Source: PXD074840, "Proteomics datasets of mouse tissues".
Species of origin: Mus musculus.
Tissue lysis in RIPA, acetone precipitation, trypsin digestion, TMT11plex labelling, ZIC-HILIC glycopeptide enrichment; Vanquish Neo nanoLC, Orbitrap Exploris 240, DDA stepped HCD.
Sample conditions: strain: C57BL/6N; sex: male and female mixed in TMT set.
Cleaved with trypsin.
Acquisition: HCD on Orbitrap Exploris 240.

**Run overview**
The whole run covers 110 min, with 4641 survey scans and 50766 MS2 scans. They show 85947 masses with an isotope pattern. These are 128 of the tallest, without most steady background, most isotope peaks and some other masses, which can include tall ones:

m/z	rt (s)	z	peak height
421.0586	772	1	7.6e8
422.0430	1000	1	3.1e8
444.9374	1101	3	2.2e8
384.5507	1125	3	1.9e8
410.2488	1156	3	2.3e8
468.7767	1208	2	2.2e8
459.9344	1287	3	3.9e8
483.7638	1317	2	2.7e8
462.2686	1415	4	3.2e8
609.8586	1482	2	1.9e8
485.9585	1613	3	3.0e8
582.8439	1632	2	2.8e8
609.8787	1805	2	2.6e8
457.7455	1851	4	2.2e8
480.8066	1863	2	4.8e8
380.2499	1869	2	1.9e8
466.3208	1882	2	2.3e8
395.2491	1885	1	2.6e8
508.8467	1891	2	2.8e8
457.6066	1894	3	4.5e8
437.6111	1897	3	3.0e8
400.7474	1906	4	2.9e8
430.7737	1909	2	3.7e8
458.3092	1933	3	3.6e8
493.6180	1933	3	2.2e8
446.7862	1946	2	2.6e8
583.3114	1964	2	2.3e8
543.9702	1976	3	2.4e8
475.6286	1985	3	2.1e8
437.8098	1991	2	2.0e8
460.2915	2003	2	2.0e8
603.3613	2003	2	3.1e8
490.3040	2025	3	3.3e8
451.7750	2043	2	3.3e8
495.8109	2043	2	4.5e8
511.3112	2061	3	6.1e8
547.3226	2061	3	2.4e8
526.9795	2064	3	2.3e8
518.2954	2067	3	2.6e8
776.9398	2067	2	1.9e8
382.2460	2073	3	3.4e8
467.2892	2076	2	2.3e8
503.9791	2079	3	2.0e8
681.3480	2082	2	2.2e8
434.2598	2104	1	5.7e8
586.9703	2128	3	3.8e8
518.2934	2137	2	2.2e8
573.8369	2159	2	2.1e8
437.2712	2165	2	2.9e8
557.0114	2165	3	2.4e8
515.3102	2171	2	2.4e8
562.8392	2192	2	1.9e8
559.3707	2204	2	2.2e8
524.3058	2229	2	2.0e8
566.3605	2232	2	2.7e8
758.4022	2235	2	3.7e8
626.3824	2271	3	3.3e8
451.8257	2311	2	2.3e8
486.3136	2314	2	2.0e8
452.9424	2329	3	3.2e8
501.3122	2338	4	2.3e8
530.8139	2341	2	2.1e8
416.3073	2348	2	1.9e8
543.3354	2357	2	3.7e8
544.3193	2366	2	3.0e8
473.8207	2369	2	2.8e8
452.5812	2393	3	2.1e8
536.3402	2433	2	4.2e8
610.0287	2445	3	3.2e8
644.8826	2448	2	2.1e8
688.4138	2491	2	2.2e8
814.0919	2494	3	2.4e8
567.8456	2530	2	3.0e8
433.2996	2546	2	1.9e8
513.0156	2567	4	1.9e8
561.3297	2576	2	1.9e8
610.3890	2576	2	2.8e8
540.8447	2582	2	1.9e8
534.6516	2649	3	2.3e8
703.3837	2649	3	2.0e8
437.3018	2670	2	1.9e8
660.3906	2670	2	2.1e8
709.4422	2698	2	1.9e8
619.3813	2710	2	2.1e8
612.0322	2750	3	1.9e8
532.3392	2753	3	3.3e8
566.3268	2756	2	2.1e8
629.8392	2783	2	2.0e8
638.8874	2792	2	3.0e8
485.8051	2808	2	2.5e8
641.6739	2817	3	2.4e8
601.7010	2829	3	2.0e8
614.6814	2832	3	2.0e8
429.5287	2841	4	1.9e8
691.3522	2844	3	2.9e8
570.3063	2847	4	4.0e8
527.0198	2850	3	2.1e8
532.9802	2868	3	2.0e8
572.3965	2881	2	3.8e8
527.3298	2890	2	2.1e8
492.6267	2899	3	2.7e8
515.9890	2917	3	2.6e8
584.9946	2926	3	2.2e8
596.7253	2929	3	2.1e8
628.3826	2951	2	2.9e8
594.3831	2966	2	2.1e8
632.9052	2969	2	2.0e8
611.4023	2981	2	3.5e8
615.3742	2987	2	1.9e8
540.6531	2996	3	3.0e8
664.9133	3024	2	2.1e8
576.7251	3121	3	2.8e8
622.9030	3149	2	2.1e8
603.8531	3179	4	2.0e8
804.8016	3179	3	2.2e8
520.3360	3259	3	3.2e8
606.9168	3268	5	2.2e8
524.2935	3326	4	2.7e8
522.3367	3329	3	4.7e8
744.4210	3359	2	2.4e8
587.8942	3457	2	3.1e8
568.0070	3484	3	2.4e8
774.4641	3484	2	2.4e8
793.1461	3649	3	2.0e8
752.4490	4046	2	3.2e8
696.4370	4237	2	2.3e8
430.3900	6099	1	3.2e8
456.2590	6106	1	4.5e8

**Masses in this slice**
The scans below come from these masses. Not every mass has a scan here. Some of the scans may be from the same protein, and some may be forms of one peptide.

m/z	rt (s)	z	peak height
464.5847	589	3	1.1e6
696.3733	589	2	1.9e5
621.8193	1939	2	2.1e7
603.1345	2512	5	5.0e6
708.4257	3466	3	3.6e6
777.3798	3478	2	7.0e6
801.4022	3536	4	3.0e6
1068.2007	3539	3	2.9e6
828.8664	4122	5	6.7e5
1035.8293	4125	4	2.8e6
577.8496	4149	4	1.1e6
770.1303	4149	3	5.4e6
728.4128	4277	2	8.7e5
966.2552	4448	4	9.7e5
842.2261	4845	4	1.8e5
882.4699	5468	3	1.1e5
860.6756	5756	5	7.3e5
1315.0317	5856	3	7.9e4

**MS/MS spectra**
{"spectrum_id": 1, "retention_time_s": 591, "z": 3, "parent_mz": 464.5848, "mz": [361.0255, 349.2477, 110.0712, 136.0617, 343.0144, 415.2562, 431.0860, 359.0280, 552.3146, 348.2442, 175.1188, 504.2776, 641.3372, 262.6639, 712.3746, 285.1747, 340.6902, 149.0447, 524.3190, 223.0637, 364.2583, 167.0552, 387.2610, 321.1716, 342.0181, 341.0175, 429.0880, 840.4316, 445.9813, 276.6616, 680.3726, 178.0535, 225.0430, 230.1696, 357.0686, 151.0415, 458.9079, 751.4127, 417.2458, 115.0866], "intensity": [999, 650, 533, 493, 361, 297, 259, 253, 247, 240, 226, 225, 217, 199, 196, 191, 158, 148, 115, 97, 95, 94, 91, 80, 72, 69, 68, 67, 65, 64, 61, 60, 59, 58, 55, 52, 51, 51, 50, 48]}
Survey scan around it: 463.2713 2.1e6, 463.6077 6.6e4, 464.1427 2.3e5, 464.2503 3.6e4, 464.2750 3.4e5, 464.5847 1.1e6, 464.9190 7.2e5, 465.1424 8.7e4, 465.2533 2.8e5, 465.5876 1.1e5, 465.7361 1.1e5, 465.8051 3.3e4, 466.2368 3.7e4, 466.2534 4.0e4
Shortlist:
- [+229.1629]-GQHQAHSLER (firm)
Protein: Myelin proteolipid protein (Plp1, P60202)
Marked peaks: 110.0712 = Imm-H, 175.1188 = y1, 230.1696 = intact tag, 276.6616 = b3^2, 321.1716 = y5^2, 340.6902 = b4^2, 387.2610 = a2, 415.2562 = b2, 417.2458 = y3, 458.9079 = parent-NH3^3, 504.2776 = y4, 524.3190 = a3, 552.3146 = b3, 641.3372 = y5, 680.3726 = b4, 712.3746 = y6, 751.4127 = b5, 840.4316 = y7

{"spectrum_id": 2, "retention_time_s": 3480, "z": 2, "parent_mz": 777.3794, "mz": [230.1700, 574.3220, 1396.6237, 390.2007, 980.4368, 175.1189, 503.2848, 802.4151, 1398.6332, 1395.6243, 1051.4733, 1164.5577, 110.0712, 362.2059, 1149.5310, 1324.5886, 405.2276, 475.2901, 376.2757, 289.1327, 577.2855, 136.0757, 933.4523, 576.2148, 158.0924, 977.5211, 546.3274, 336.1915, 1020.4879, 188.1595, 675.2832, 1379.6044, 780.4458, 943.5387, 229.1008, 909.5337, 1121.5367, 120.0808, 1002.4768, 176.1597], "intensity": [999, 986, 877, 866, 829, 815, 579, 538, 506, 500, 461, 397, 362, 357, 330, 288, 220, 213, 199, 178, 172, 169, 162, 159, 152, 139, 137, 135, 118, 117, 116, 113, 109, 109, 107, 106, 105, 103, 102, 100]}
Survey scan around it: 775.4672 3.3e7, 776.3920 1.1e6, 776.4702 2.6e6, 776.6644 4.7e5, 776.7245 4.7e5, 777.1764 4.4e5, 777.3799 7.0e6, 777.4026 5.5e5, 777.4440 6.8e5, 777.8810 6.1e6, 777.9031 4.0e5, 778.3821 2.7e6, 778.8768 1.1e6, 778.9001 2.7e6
Shortlist:
- [+229.1629]-C[+57.0215]LAPMMSEVMR (firm)
Protein: Trifunctional enzyme subunit alpha, mitochondrial (Hadha, Q8BMS1)
Marked peaks: 158.0924 = y1-NH3, 175.1189 = y1, 229.1008 = int PM, 230.1700 = intact tag, 289.1327 = y2-NH3, 362.2059 = a1, 390.2007 = b1, 405.2276 = y3, 475.2901 = a2, 503.2848 = b2, 546.3274 = a3, 574.3220 = b3, 576.2148 = int PMMSE, 675.2832 = int PMMSEV, 802.4151 = b5, 933.4523 = b6, 980.4368 = y8, 1002.4768 = b7-H2O, 1020.4879 = b7, 1051.4733 = y9, 1121.5367 = a8, 1149.5310 = b8, 1164.5577 = y10

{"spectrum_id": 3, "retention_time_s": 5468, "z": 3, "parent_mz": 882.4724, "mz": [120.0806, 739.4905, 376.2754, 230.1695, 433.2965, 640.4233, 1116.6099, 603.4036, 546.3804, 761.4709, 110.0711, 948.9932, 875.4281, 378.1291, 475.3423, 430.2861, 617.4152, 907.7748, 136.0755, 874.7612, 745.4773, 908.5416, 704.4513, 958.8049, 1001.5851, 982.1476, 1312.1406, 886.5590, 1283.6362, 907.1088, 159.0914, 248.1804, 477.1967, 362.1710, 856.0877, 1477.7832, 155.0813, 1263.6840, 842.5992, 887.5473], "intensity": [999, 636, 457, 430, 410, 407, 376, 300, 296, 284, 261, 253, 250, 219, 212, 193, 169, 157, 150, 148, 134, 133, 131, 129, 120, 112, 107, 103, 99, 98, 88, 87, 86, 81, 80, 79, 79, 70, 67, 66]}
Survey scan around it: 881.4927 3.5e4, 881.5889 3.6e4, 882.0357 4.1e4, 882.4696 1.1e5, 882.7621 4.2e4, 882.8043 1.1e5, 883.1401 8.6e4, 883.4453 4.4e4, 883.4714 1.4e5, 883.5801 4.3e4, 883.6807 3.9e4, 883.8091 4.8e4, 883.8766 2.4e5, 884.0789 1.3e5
Shortlist:
- [+229.1629]-SLPIVFDDFVDMEFGTGAVK[+229.1629] (firm)
Protein: Valine--tRNA ligase (Vars1, Q9Z1Q9)
Marked peaks: 120.0806 = Imm-F, 230.1695 = intact tag, 362.1710 = int VFD, 376.2754 = y1, 378.1291 = int FDD, 430.2861 = b2, 475.3423 = y2, 477.1967 = int VFDD, 546.3804 = y3, 603.4036 = y4, 640.4233 = b4, 704.4513 = y5, 739.4905 = b5, 761.4709 = y6, 886.5590 = b6, 908.5416 = y7, 1001.5851 = b7, 1116.6099 = b8, 1263.6840 = b9, 1283.6362 = y10, 1477.7832 = b11

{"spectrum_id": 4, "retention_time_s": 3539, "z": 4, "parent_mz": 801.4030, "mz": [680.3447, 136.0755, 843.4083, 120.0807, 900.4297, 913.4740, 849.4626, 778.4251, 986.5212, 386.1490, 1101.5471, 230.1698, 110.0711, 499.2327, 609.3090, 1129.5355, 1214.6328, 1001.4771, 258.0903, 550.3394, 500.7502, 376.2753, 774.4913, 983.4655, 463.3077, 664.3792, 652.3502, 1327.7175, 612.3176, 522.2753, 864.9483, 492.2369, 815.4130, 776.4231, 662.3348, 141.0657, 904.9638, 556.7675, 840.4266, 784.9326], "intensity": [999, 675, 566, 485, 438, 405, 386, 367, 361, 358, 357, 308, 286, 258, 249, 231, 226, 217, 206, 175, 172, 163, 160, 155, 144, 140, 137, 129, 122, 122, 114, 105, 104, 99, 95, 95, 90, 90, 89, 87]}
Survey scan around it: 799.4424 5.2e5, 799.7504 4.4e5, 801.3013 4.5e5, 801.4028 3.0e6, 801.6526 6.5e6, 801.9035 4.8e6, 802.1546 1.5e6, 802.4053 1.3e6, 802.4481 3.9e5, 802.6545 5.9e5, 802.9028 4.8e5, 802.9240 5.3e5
Shortlist:
- [+229.1629]-YESAYGTQFTPC[+57.0215]QLLLDHANNSSK[+229.1629] (firm)
Protein: Trifunctional enzyme subunit alpha, mitochondrial (Hadha, Q8BMS1)
Marked peaks: 110.0711 = Imm-H, 120.0807 = Imm-F, 136.0755 = Imm-Y, 230.1698 = intact tag, 258.0903 = int PC[+57.0215], 376.2753 = y1, 386.1490 = int PC[+57.0215]Q, 463.3077 = y2, 499.2327 = int PC[+57.0215]QL, 522.2753 = b2, 550.3394 = y3, 609.3090 = b3, 612.3176 = int PC[+57.0215]QLL, 652.3502 = a4, 662.3348 = b4-H2O, 664.3792 = y4, 680.3447 = b4, 776.4231 = y12-NH3^2, 778.4251 = y5, 784.9326 = y12^2, 815.4130 = a5, 843.4083 = b5, 849.4626 = y6, 864.9483 = y13^2, 900.4297 = b6, 904.9638 = y14-NH3^2, 913.4740 = y14^2, 983.4655 = b7-H2O, 986.5212 = y7, 1001.4771 = b7, 1101.5471 = y8, 1129.5355 = b8, 1214.6328 = y9, 1327.7175 = y10

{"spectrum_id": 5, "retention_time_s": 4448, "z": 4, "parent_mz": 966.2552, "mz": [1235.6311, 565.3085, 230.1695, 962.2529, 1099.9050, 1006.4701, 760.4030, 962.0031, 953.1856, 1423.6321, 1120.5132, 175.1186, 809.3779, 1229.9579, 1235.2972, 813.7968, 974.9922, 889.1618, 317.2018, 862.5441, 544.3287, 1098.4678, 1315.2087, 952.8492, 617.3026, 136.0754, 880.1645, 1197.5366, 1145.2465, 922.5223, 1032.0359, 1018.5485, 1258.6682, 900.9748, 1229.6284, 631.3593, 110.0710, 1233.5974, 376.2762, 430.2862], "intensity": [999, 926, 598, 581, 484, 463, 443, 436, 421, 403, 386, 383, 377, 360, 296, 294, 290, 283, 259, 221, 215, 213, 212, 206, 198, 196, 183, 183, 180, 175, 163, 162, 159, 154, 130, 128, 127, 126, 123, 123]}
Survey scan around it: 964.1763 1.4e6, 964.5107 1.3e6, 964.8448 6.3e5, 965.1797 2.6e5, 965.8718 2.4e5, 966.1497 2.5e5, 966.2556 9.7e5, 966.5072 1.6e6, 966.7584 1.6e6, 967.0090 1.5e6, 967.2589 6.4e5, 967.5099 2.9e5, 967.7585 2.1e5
Shortlist:
- [+229.1629]-SLNSEMDNILANLRLPAK[+229.1629]PEVSSDEDVQYR (firm)
Protein: Trifunctional enzyme subunit alpha, mitochondrial (Hadha, Q8BMS1)
Marked peaks: 136.0754 = Imm-Y, 175.1186 = y1, 230.1695 = intact tag, 317.2018 = b1, 430.2862 = b2, 544.3287 = b3, 565.3085 = y4, 631.3593 = b4, 760.4030 = b5, 809.3779 = y6, 813.7968 = b18^3, 889.1618 = b20^3, 900.9748 = b14^2, 952.8492 = y23^3, 953.1856 = y23^3 13C, 962.0031 = parent-NH3^4, 962.2529 = parent-NH3^4 13C, 974.9922 = y15^2, 1006.4701 = b7, 1018.5485 = b24^3, 1098.4678 = y9, 1099.9050 = b26^3, 1120.5132 = b8, 1197.5366 = y10, 1229.9579 = b29^3, 1233.5974 = b9, 1258.6682 = y20^2, 1315.2087 = y21^2, 1423.6321 = y12

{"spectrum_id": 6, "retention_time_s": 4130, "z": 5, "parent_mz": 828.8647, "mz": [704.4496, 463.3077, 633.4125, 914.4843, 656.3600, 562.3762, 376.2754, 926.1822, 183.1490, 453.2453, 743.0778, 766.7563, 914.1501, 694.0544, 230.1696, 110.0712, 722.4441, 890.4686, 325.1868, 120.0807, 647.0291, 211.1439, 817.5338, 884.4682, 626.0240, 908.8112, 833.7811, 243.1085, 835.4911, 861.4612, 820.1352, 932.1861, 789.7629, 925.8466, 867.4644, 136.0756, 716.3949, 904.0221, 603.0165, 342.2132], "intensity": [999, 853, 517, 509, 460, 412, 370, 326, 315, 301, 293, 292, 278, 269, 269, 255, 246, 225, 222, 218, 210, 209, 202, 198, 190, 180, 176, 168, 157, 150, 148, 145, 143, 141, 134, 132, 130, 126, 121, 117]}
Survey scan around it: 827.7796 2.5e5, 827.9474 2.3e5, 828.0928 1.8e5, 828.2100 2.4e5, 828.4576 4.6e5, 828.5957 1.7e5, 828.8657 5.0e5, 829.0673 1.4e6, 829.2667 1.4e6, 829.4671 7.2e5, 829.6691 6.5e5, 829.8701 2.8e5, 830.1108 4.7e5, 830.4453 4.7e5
Shortlist:
- [+229.1629]-VLK[+229.1629]EVESVTPEHC[+57.0215]IFASNTSALPINQIAAVSK[+229.1629] (good)
Protein: Trifunctional enzyme subunit alpha, mitochondrial (Hadha, Q8BMS1)
Marked peaks: 110.0712 = Imm-H, 120.0807 = Imm-F, 183.1490 = int LP-CO, 211.1439 = int LP, 230.1696 = intact tag, 243.1085 = int NQ, 325.1868 = int PIN, 376.2754 = y1, 453.2453 = int PINQ, 463.3077 = y2, 562.3762 = y3, 603.0165 = b12^3, 633.4125 = y4, 656.3600 = b13^3, 694.0544 = b14^3, 704.4496 = y5, 722.4441 = b9^2, 743.0778 = b15^3, 766.7563 = b16^3, 817.5338 = y6, 833.7811 = b18^3, 835.4911 = b11^2, 867.4644 = b19^3, 904.0221 = b12^2

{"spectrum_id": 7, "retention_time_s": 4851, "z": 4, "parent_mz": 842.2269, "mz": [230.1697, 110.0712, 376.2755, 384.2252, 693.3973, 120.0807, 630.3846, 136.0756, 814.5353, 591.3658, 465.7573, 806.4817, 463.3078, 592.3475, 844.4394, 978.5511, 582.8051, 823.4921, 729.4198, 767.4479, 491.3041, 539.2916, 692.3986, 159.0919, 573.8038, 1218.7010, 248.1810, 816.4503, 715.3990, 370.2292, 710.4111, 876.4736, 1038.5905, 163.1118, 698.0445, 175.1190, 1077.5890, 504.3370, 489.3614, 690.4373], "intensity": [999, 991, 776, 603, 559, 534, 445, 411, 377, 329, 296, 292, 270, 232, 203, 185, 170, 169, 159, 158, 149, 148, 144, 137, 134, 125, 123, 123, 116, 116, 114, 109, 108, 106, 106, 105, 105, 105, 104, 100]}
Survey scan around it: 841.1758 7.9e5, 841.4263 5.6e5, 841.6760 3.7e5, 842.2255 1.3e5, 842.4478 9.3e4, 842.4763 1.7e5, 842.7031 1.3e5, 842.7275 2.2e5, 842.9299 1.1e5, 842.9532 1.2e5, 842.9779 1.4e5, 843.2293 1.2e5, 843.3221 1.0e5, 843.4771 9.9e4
Shortlist:
- [+229.1629]-VIGMHYFSPVDK[+229.1629]MQLLEIITTDK[+229.1629] (firm)
Protein: Trifunctional enzyme subunit alpha, mitochondrial (Hadha, Q8BMS1)
Marked peaks: 110.0712 = Imm-H, 120.0807 = Imm-F, 136.0756 = Imm-Y, 230.1697 = intact tag, 376.2755 = y1, 384.2252 = b5^2, 465.7573 = b6^2, 491.3041 = y2, 539.2916 = b7^2, 573.8038 = b8-H2O^2, 582.8051 = b8^2, 592.3475 = y3, 630.3846 = b4, 693.3973 = y4, 698.0445 = b14^3, 767.4479 = b5, 806.4817 = y5, 816.4503 = b17^3, 1077.5890 = b7, 1218.7010 = y17^2

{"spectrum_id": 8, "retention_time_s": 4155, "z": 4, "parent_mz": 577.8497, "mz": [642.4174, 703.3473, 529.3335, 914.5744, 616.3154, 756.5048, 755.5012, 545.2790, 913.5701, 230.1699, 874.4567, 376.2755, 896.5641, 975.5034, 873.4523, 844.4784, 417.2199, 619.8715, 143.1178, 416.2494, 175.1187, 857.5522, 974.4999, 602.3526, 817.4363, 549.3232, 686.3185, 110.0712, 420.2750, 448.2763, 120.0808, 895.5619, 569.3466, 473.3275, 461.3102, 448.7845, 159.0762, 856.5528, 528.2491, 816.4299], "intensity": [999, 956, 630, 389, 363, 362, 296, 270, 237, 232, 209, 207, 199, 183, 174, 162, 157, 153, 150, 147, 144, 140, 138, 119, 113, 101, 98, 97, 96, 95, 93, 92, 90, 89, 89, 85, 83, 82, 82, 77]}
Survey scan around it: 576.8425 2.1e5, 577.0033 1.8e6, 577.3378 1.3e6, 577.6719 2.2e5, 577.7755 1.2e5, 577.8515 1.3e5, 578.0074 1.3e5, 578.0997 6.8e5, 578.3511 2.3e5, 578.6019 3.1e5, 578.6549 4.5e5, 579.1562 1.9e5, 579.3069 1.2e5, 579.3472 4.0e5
Shortlist:
- [+229.1629]-MQLLEIITTDK[+229.1629]TSK[+229.1629] (good)
Protein: Trifunctional enzyme subunit alpha, mitochondrial (Hadha, Q8BMS1)
Marked peaks: 230.1699 = intact tag, 376.2755 = y1, 461.3102 = y4^2, 569.3466 = y6^2, 602.3526 = b3, 619.8715 = y7^2, 844.4784 = b5
Likely interfering peptide: [+229.1629]-WLLLTGISAQQNR, charge 3, m/z 577.00; its peaks: 175.1187 = y1, 417.2199 = y3, 529.3335 = b2, 545.2790 = y4, 616.3154 = y5, 642.4174 = b3, 703.3473 = y6, 755.5012 = b4, 816.4299 = y7, 856.5528 = b5, 873.4523 = y8, 913.5701 = b6, 974.4999 = y9

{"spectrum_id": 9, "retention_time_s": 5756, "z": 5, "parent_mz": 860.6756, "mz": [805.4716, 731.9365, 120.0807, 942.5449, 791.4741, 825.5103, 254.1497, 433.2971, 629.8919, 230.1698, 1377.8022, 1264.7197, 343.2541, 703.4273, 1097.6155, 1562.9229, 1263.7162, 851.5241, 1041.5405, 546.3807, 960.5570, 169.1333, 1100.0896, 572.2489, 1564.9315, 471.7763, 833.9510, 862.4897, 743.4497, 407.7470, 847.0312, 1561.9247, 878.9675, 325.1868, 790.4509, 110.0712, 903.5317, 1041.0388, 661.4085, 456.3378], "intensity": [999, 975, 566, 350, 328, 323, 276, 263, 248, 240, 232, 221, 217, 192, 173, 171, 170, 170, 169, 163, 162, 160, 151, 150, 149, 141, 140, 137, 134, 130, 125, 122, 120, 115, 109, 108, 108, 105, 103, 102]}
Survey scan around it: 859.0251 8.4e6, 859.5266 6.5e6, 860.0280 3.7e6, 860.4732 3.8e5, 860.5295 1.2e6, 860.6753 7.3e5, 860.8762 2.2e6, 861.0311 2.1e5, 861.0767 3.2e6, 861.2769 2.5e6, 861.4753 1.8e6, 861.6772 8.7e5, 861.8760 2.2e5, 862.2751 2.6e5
Shortlist:
- [+229.1629]-K[+229.1629]LDALTTGFGFPVGAATLADEVGVDVAQHVAEDLGK[+229.1629] (good)
Protein: Trifunctional enzyme subunit alpha, mitochondrial (Hadha, Q8BMS1)
Marked peaks: 110.0712 = Imm-H, 120.0807 = Imm-F, 230.1698 = intact tag, 254.1497 = int PVG, 325.1868 = int PVGA, 433.2971 = y2, 471.7763 = y7-H2O^2, 546.3807 = y3, 629.8919 = b8^2, 661.4085 = y4, 703.4273 = b9^2, 731.9365 = b10^2, 790.4509 = y5, 805.4716 = b11^2, 833.9510 = y14^2, 903.5317 = b13^2, 942.5449 = y7-H2O, 960.5570 = y7, 1041.0388 = y18^2, 1041.5405 = y18^2 13C, 1097.6155 = y8

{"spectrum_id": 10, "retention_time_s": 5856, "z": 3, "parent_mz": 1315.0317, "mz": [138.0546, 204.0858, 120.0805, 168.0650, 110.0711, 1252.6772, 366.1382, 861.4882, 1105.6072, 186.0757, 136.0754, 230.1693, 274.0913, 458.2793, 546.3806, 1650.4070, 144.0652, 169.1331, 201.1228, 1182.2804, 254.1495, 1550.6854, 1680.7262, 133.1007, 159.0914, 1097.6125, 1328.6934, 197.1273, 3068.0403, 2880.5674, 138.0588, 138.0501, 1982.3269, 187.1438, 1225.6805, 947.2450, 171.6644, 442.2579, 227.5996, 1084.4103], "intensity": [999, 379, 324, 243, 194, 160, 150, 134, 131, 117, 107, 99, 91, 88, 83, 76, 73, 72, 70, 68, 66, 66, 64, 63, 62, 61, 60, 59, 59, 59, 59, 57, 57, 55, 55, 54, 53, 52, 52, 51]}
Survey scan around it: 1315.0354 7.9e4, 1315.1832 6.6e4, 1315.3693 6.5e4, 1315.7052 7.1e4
Shortlist:
- [+229.1629]-LDALTTGFGFPVGAATLADEVGVDVAQHVAEDLGK[+229.1629] selected as M+1 (tentative)
Protein: Trifunctional enzyme subunit alpha, mitochondrial (Hadha, Q8BMS1), if the peptide is right
Marked peaks: 110.0711 = Imm-H, 120.0805 = Imm-F, 230.1693 = intact tag, 254.1495 = int PVG, 458.2793 = b2, 546.3806 = y3, 861.4882 = y6, 1097.6125 = y8, 1105.6072 = b9, 1225.6805 = y9, 1252.6772 = b10

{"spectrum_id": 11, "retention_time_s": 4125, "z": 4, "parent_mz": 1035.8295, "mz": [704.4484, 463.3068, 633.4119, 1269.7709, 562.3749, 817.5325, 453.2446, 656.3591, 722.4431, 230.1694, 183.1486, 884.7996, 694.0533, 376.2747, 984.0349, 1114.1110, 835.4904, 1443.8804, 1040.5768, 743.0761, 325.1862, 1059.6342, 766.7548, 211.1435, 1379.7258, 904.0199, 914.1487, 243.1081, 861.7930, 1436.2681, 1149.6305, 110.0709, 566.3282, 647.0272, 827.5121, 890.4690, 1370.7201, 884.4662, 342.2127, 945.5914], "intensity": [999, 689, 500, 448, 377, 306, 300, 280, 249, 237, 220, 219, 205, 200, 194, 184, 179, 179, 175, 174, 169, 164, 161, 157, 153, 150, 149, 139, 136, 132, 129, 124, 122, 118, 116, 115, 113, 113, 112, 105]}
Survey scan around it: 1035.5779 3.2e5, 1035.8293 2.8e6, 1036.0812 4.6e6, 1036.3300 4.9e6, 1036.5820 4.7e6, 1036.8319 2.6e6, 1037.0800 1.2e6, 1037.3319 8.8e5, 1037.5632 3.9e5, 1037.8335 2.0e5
The same neutral mass as scan 6, in a different charge state and at about the same time. Shared peaks include that scan's b15^3, b16^3, y1, y2, y3, y4, y5 and y6.
Shortlist:
- [+229.1629]-VLK[+229.1629]EVESVTPEHC[+57.0215]IFASNTSALPINQIAAVSK[+229.1629] (firm)
Protein: Trifunctional enzyme subunit alpha, mitochondrial (Hadha, Q8BMS1)
Marked peaks: 110.0709 = Imm-H, 183.1486 = int LP-CO, 211.1435 = int LP, 230.1694 = intact tag, 243.1081 = int NQ, 325.1862 = int PIN, 376.2747 = y1, 453.2446 = int PINQ, 463.3068 = y2, 562.3749 = y3, 566.3282 = int PINQI, 633.4119 = y4, 656.3591 = b13^3, 694.0533 = b14^3, 704.4484 = y5, 722.4431 = b9^2, 743.0761 = b15^3, 766.7548 = b16^3, 817.5325 = y6, 835.4904 = b11^2, 904.0199 = b12^2, 945.5914 = y7, 984.0349 = b13^2, 1040.5768 = b14^2, 1059.6342 = y8, 1114.1110 = b15^2, 1149.6305 = b16^2, 1269.7709 = y10, 1370.7201 = b21-H2O^2, 1379.7258 = b21^2, 1436.2681 = b22^2, 1443.8804 = b9

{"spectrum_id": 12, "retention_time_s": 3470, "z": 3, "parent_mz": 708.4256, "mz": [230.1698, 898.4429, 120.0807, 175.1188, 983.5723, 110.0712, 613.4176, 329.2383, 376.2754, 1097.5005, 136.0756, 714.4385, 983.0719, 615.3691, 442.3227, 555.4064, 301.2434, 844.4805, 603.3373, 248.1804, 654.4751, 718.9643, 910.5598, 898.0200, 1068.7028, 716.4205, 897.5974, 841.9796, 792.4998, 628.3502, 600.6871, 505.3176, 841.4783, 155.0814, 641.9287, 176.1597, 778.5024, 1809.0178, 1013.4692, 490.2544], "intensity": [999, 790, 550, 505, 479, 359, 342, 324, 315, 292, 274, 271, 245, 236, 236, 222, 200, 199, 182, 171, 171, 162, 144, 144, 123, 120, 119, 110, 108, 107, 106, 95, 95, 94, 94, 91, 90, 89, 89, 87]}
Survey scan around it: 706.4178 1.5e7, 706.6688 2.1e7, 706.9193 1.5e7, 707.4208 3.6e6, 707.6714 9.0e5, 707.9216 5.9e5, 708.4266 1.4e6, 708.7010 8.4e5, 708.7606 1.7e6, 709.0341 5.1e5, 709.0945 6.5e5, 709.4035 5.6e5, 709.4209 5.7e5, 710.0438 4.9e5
Shortlist:
- [+229.1629]-VIIVVK[+229.1629]DGPGFYTTR (firm)
Protein: Trifunctional enzyme subunit alpha, mitochondrial (Hadha, Q8BMS1)
Marked peaks: 120.0807 = Imm-F, 136.0756 = Imm-Y, 155.0814 = int GP, 175.1188 = y1, 230.1698 = intact tag, 301.2434 = a1, 329.2383 = b1, 442.3227 = b2, 555.4064 = b3, 613.4176 = b7^2, 641.9287 = b8^2, 654.4751 = b4, 718.9643 = b10^2, 792.4998 = b11^2, 841.4783 = y13^2, 841.9796 = y13^2 13C, 898.0200 = y14^2, 898.4429 = y8, 1013.4692 = y9

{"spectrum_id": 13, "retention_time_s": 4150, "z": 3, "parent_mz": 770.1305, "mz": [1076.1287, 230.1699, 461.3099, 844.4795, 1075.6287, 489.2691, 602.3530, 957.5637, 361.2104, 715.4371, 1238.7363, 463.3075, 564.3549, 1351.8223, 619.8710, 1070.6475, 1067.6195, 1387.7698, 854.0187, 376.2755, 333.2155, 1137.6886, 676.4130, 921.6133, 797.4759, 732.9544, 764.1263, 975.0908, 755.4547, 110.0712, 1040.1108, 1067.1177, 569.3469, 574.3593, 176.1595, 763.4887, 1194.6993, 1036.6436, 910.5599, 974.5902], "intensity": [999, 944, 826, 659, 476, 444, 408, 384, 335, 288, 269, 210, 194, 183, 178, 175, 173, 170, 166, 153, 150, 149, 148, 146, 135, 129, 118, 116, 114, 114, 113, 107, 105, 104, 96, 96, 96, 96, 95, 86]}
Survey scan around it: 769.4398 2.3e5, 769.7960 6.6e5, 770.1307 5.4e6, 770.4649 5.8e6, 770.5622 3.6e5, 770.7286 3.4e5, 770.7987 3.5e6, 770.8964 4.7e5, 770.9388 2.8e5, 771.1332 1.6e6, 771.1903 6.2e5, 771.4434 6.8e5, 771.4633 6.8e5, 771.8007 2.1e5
The same neutral mass as scan 8, at another charge and at about the same time. Shared peaks include scan 8's b3, b5, y1, y4^2, y6^2 and y7^2.
Shortlist:
- [+229.1629]-MQLLEIITTDK[+229.1629]TSK[+229.1629] (firm)
Protein: Trifunctional enzyme subunit alpha, mitochondrial (Hadha, Q8BMS1)
Marked peaks: 230.1699 = intact tag, 333.2155 = a1, 361.2104 = b1, 376.2755 = y1, 461.3099 = y4^2, 463.3075 = y2, 489.2691 = b2, 564.3549 = y3, 569.3469 = y6^2, 574.3593 = a3, 602.3530 = b3, 619.8710 = y7^2, 676.4130 = y8^2, 715.4371 = b4, 732.9544 = y9^2, 764.1263 = parent-H2O^3, 797.4759 = y10^2, 844.4795 = b5, 854.0187 = y11^2, 910.5599 = y12^2, 921.6133 = y4, 957.5637 = b6, 974.5902 = y13^2, 975.0908 = y13^2 13C, 1036.6436 = y5, 1070.6475 = b7, 1137.6886 = y6, 1238.7363 = y7, 1351.8223 = y8, 1387.7698 = b10

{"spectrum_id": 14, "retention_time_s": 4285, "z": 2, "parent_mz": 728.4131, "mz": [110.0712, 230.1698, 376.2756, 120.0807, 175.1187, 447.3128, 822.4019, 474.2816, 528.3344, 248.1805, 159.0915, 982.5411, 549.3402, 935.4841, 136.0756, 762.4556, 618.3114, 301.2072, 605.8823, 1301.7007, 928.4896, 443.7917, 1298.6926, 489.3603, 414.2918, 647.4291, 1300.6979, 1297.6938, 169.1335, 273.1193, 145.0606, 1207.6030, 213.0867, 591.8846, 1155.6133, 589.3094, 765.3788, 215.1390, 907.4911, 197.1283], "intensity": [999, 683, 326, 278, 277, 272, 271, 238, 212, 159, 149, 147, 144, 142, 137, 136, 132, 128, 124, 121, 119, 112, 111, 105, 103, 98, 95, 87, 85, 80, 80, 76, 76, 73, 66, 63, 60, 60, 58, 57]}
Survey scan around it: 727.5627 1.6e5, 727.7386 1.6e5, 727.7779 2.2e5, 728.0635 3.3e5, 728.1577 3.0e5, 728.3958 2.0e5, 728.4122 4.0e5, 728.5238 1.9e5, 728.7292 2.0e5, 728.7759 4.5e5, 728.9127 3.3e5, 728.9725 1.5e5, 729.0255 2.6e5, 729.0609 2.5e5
Shortlist:
- [+229.1629]-ALNPLEDWLR (firm)
Protein: Valine--tRNA ligase (Vars1, Q9Z1Q9)
Marked peaks: 159.0915 = Imm-W, 175.1187 = y1, 230.1698 = intact tag, 301.2072 = b1, 414.2918 = b2, 474.2816 = y3, 528.3344 = b3, 589.3094 = y4, 928.4896 = y7, 982.5411 = b7, 1155.6133 = y9

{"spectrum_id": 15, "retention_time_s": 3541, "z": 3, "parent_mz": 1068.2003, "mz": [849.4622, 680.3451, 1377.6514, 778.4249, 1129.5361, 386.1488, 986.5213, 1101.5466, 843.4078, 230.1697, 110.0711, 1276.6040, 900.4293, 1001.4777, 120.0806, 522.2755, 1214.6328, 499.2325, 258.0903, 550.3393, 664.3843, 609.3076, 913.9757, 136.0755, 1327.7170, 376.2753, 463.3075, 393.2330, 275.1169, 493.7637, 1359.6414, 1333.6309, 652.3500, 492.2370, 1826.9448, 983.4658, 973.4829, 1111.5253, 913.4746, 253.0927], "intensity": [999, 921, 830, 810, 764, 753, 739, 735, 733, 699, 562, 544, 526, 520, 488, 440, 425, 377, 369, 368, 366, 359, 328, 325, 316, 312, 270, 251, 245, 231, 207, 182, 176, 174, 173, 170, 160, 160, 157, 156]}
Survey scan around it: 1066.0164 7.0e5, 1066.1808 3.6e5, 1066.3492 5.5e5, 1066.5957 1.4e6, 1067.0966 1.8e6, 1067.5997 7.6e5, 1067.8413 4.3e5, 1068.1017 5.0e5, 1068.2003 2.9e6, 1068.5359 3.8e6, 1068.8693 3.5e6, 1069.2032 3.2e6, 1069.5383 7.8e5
The same neutral mass as scan 4, in a different charge state and at about the same time. The peaks in common include scan 4's y4, y5, y6, y7, y8, y9, y10 and y14^2.
Shortlist:
- [+229.1629]-YESAYGTQFTPC[+57.0215]QLLLDHANNSSK[+229.1629] (firm)
Protein: Trifunctional enzyme subunit alpha, mitochondrial (Hadha, Q8BMS1)
Marked peaks: 110.0711 = Imm-H, 120.0806 = Imm-F, 136.0755 = Imm-Y, 230.1697 = intact tag, 253.0927 = int DH, 258.0903 = int PC[+57.0215], 376.2753 = y1, 386.1488 = int PC[+57.0215]Q, 393.2330 = b1, 463.3075 = y2, 493.7637 = y7^2, 499.2325 = int PC[+57.0215]QL, 522.2755 = b2, 550.3393 = y3, 609.3076 = b3, 652.3500 = a4, 664.3843 = y4, 680.3451 = b4, 778.4249 = y5, 843.4078 = b5, 849.4622 = y6, 900.4293 = b6, 913.4746 = y14^2, 913.9757 = y14^2 13C, 973.4829 = a7, 983.4658 = b7-H2O, 986.5213 = y7, 1001.4777 = b7, 1101.5466 = y8, 1111.5253 = b8-H2O, 1129.5361 = b8, 1214.6328 = y9, 1276.6040 = b9, 1327.7170 = y10, 1359.6414 = b10-H2O, 1377.6514 = b10

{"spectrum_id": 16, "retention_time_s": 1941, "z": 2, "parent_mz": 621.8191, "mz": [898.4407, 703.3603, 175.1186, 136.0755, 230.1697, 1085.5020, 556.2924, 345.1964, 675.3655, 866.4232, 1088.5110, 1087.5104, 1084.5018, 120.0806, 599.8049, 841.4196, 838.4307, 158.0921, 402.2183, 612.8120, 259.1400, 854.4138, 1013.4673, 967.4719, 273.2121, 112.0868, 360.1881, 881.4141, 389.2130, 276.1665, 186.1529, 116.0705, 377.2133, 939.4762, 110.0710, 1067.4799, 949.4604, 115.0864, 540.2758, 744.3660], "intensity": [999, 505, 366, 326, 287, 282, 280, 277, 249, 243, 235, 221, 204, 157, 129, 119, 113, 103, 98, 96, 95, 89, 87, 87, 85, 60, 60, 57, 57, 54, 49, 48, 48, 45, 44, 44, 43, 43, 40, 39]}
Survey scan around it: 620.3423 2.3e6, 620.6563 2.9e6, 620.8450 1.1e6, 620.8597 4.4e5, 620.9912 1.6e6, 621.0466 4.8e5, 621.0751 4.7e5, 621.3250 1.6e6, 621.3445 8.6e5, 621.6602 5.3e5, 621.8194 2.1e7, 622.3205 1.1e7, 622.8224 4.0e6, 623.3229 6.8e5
Shortlist:
- [+229.1629]-DGPGFYTTR (firm)
Protein: Trifunctional enzyme subunit alpha, mitochondrial (Hadha, Q8BMS1)
Marked peaks: 112.0868 = Imm-R-NH3, 120.0806 = Imm-F, 136.0755 = Imm-Y, 158.0921 = y1-NH3, 175.1186 = y1, 230.1697 = intact tag, 259.1400 = y2-NH3, 276.1665 = y2, 345.1964 = b1, 360.1881 = y3-NH3, 377.2133 = y3, 402.2183 = b2, 540.2758 = y4, 556.2924 = b4, 612.8120 = parent-H2O^2, 675.3655 = a5, 703.3603 = b5, 744.3660 = y6, 838.4307 = a6, 841.4196 = y7, 866.4232 = b6, 881.4141 = y8-NH3, 898.4407 = y8, 939.4762 = a7, 949.4604 = b7-H2O, 967.4719 = b7

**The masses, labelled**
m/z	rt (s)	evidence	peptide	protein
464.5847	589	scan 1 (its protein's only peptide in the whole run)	[+229.1629]-GQHQAHSLER	Plp1 (rests on one peptide)
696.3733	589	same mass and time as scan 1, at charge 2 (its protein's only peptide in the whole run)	[+229.1629]-GQHQAHSLER	Plp1 (rests on one peptide)
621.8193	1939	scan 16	[+229.1629]-DGPGFYTTR	Hadha
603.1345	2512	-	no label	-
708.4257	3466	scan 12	[+229.1629]-VIIVVK[+229.1629]DGPGFYTTR	Hadha
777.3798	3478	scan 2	[+229.1629]-C[+57.0215]LAPMMSEVMR	Hadha
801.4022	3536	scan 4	[+229.1629]-YESAYGTQFTPC[+57.0215]QLLLDHANNSSK[+229.1629]	Hadha
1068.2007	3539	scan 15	[+229.1629]-YESAYGTQFTPC[+57.0215]QLLLDHANNSSK[+229.1629]	Hadha
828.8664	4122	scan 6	[+229.1629]-VLK[+229.1629]EVESVTPEHC[+57.0215]IFASNTSALPINQIAAVSK[+229.1629]	Hadha
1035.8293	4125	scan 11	[+229.1629]-VLK[+229.1629]EVESVTPEHC[+57.0215]IFASNTSALPINQIAAVSK[+229.1629]	Hadha
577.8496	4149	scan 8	[+229.1629]-MQLLEIITTDK[+229.1629]TSK[+229.1629]	Hadha
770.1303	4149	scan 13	[+229.1629]-MQLLEIITTDK[+229.1629]TSK[+229.1629]	Hadha
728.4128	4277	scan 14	[+229.1629]-ALNPLEDWLR	Vars1
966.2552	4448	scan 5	[+229.1629]-SLNSEMDNILANLRLPAK[+229.1629]PEVSSDEDVQYR	Hadha
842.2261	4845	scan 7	[+229.1629]-VIGMHYFSPVDK[+229.1629]MQLLEIITTDK[+229.1629]	Hadha
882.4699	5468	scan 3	[+229.1629]-SLPIVFDDFVDMEFGTGAVK[+229.1629]	Vars1
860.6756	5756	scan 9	[+229.1629]-K[+229.1629]LDALTTGFGFPVGAATLADEVGVDVAQHVAEDLGK[+229.1629]	Hadha
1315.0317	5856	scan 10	[+229.1629]-LDALTTGFGFPVGAATLADEVGVDVAQHVAEDLGK[+229.1629] selected as M+1 (uncertain)	Hadha, if the peptide is right

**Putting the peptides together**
- Scans 2, 4, 5, 6, 7, 8, 9, 11, 12, 13, 15 and 16: 9 peptides of Trifunctional enzyme subunit alpha, mitochondrial (Hadha, Q8BMS1). These scans cover residues 458-489, 494-519, 535-560, 570-605, 647-676 and 736-759 of its 763 residues. Scan 10 may belong here too.
- Scans 3 and 14: 2 peptides of Valine--tRNA ligase (Vars1, Q9Z1Q9). These scans cover residues 138-147 and 571-590 of its 1263 residues.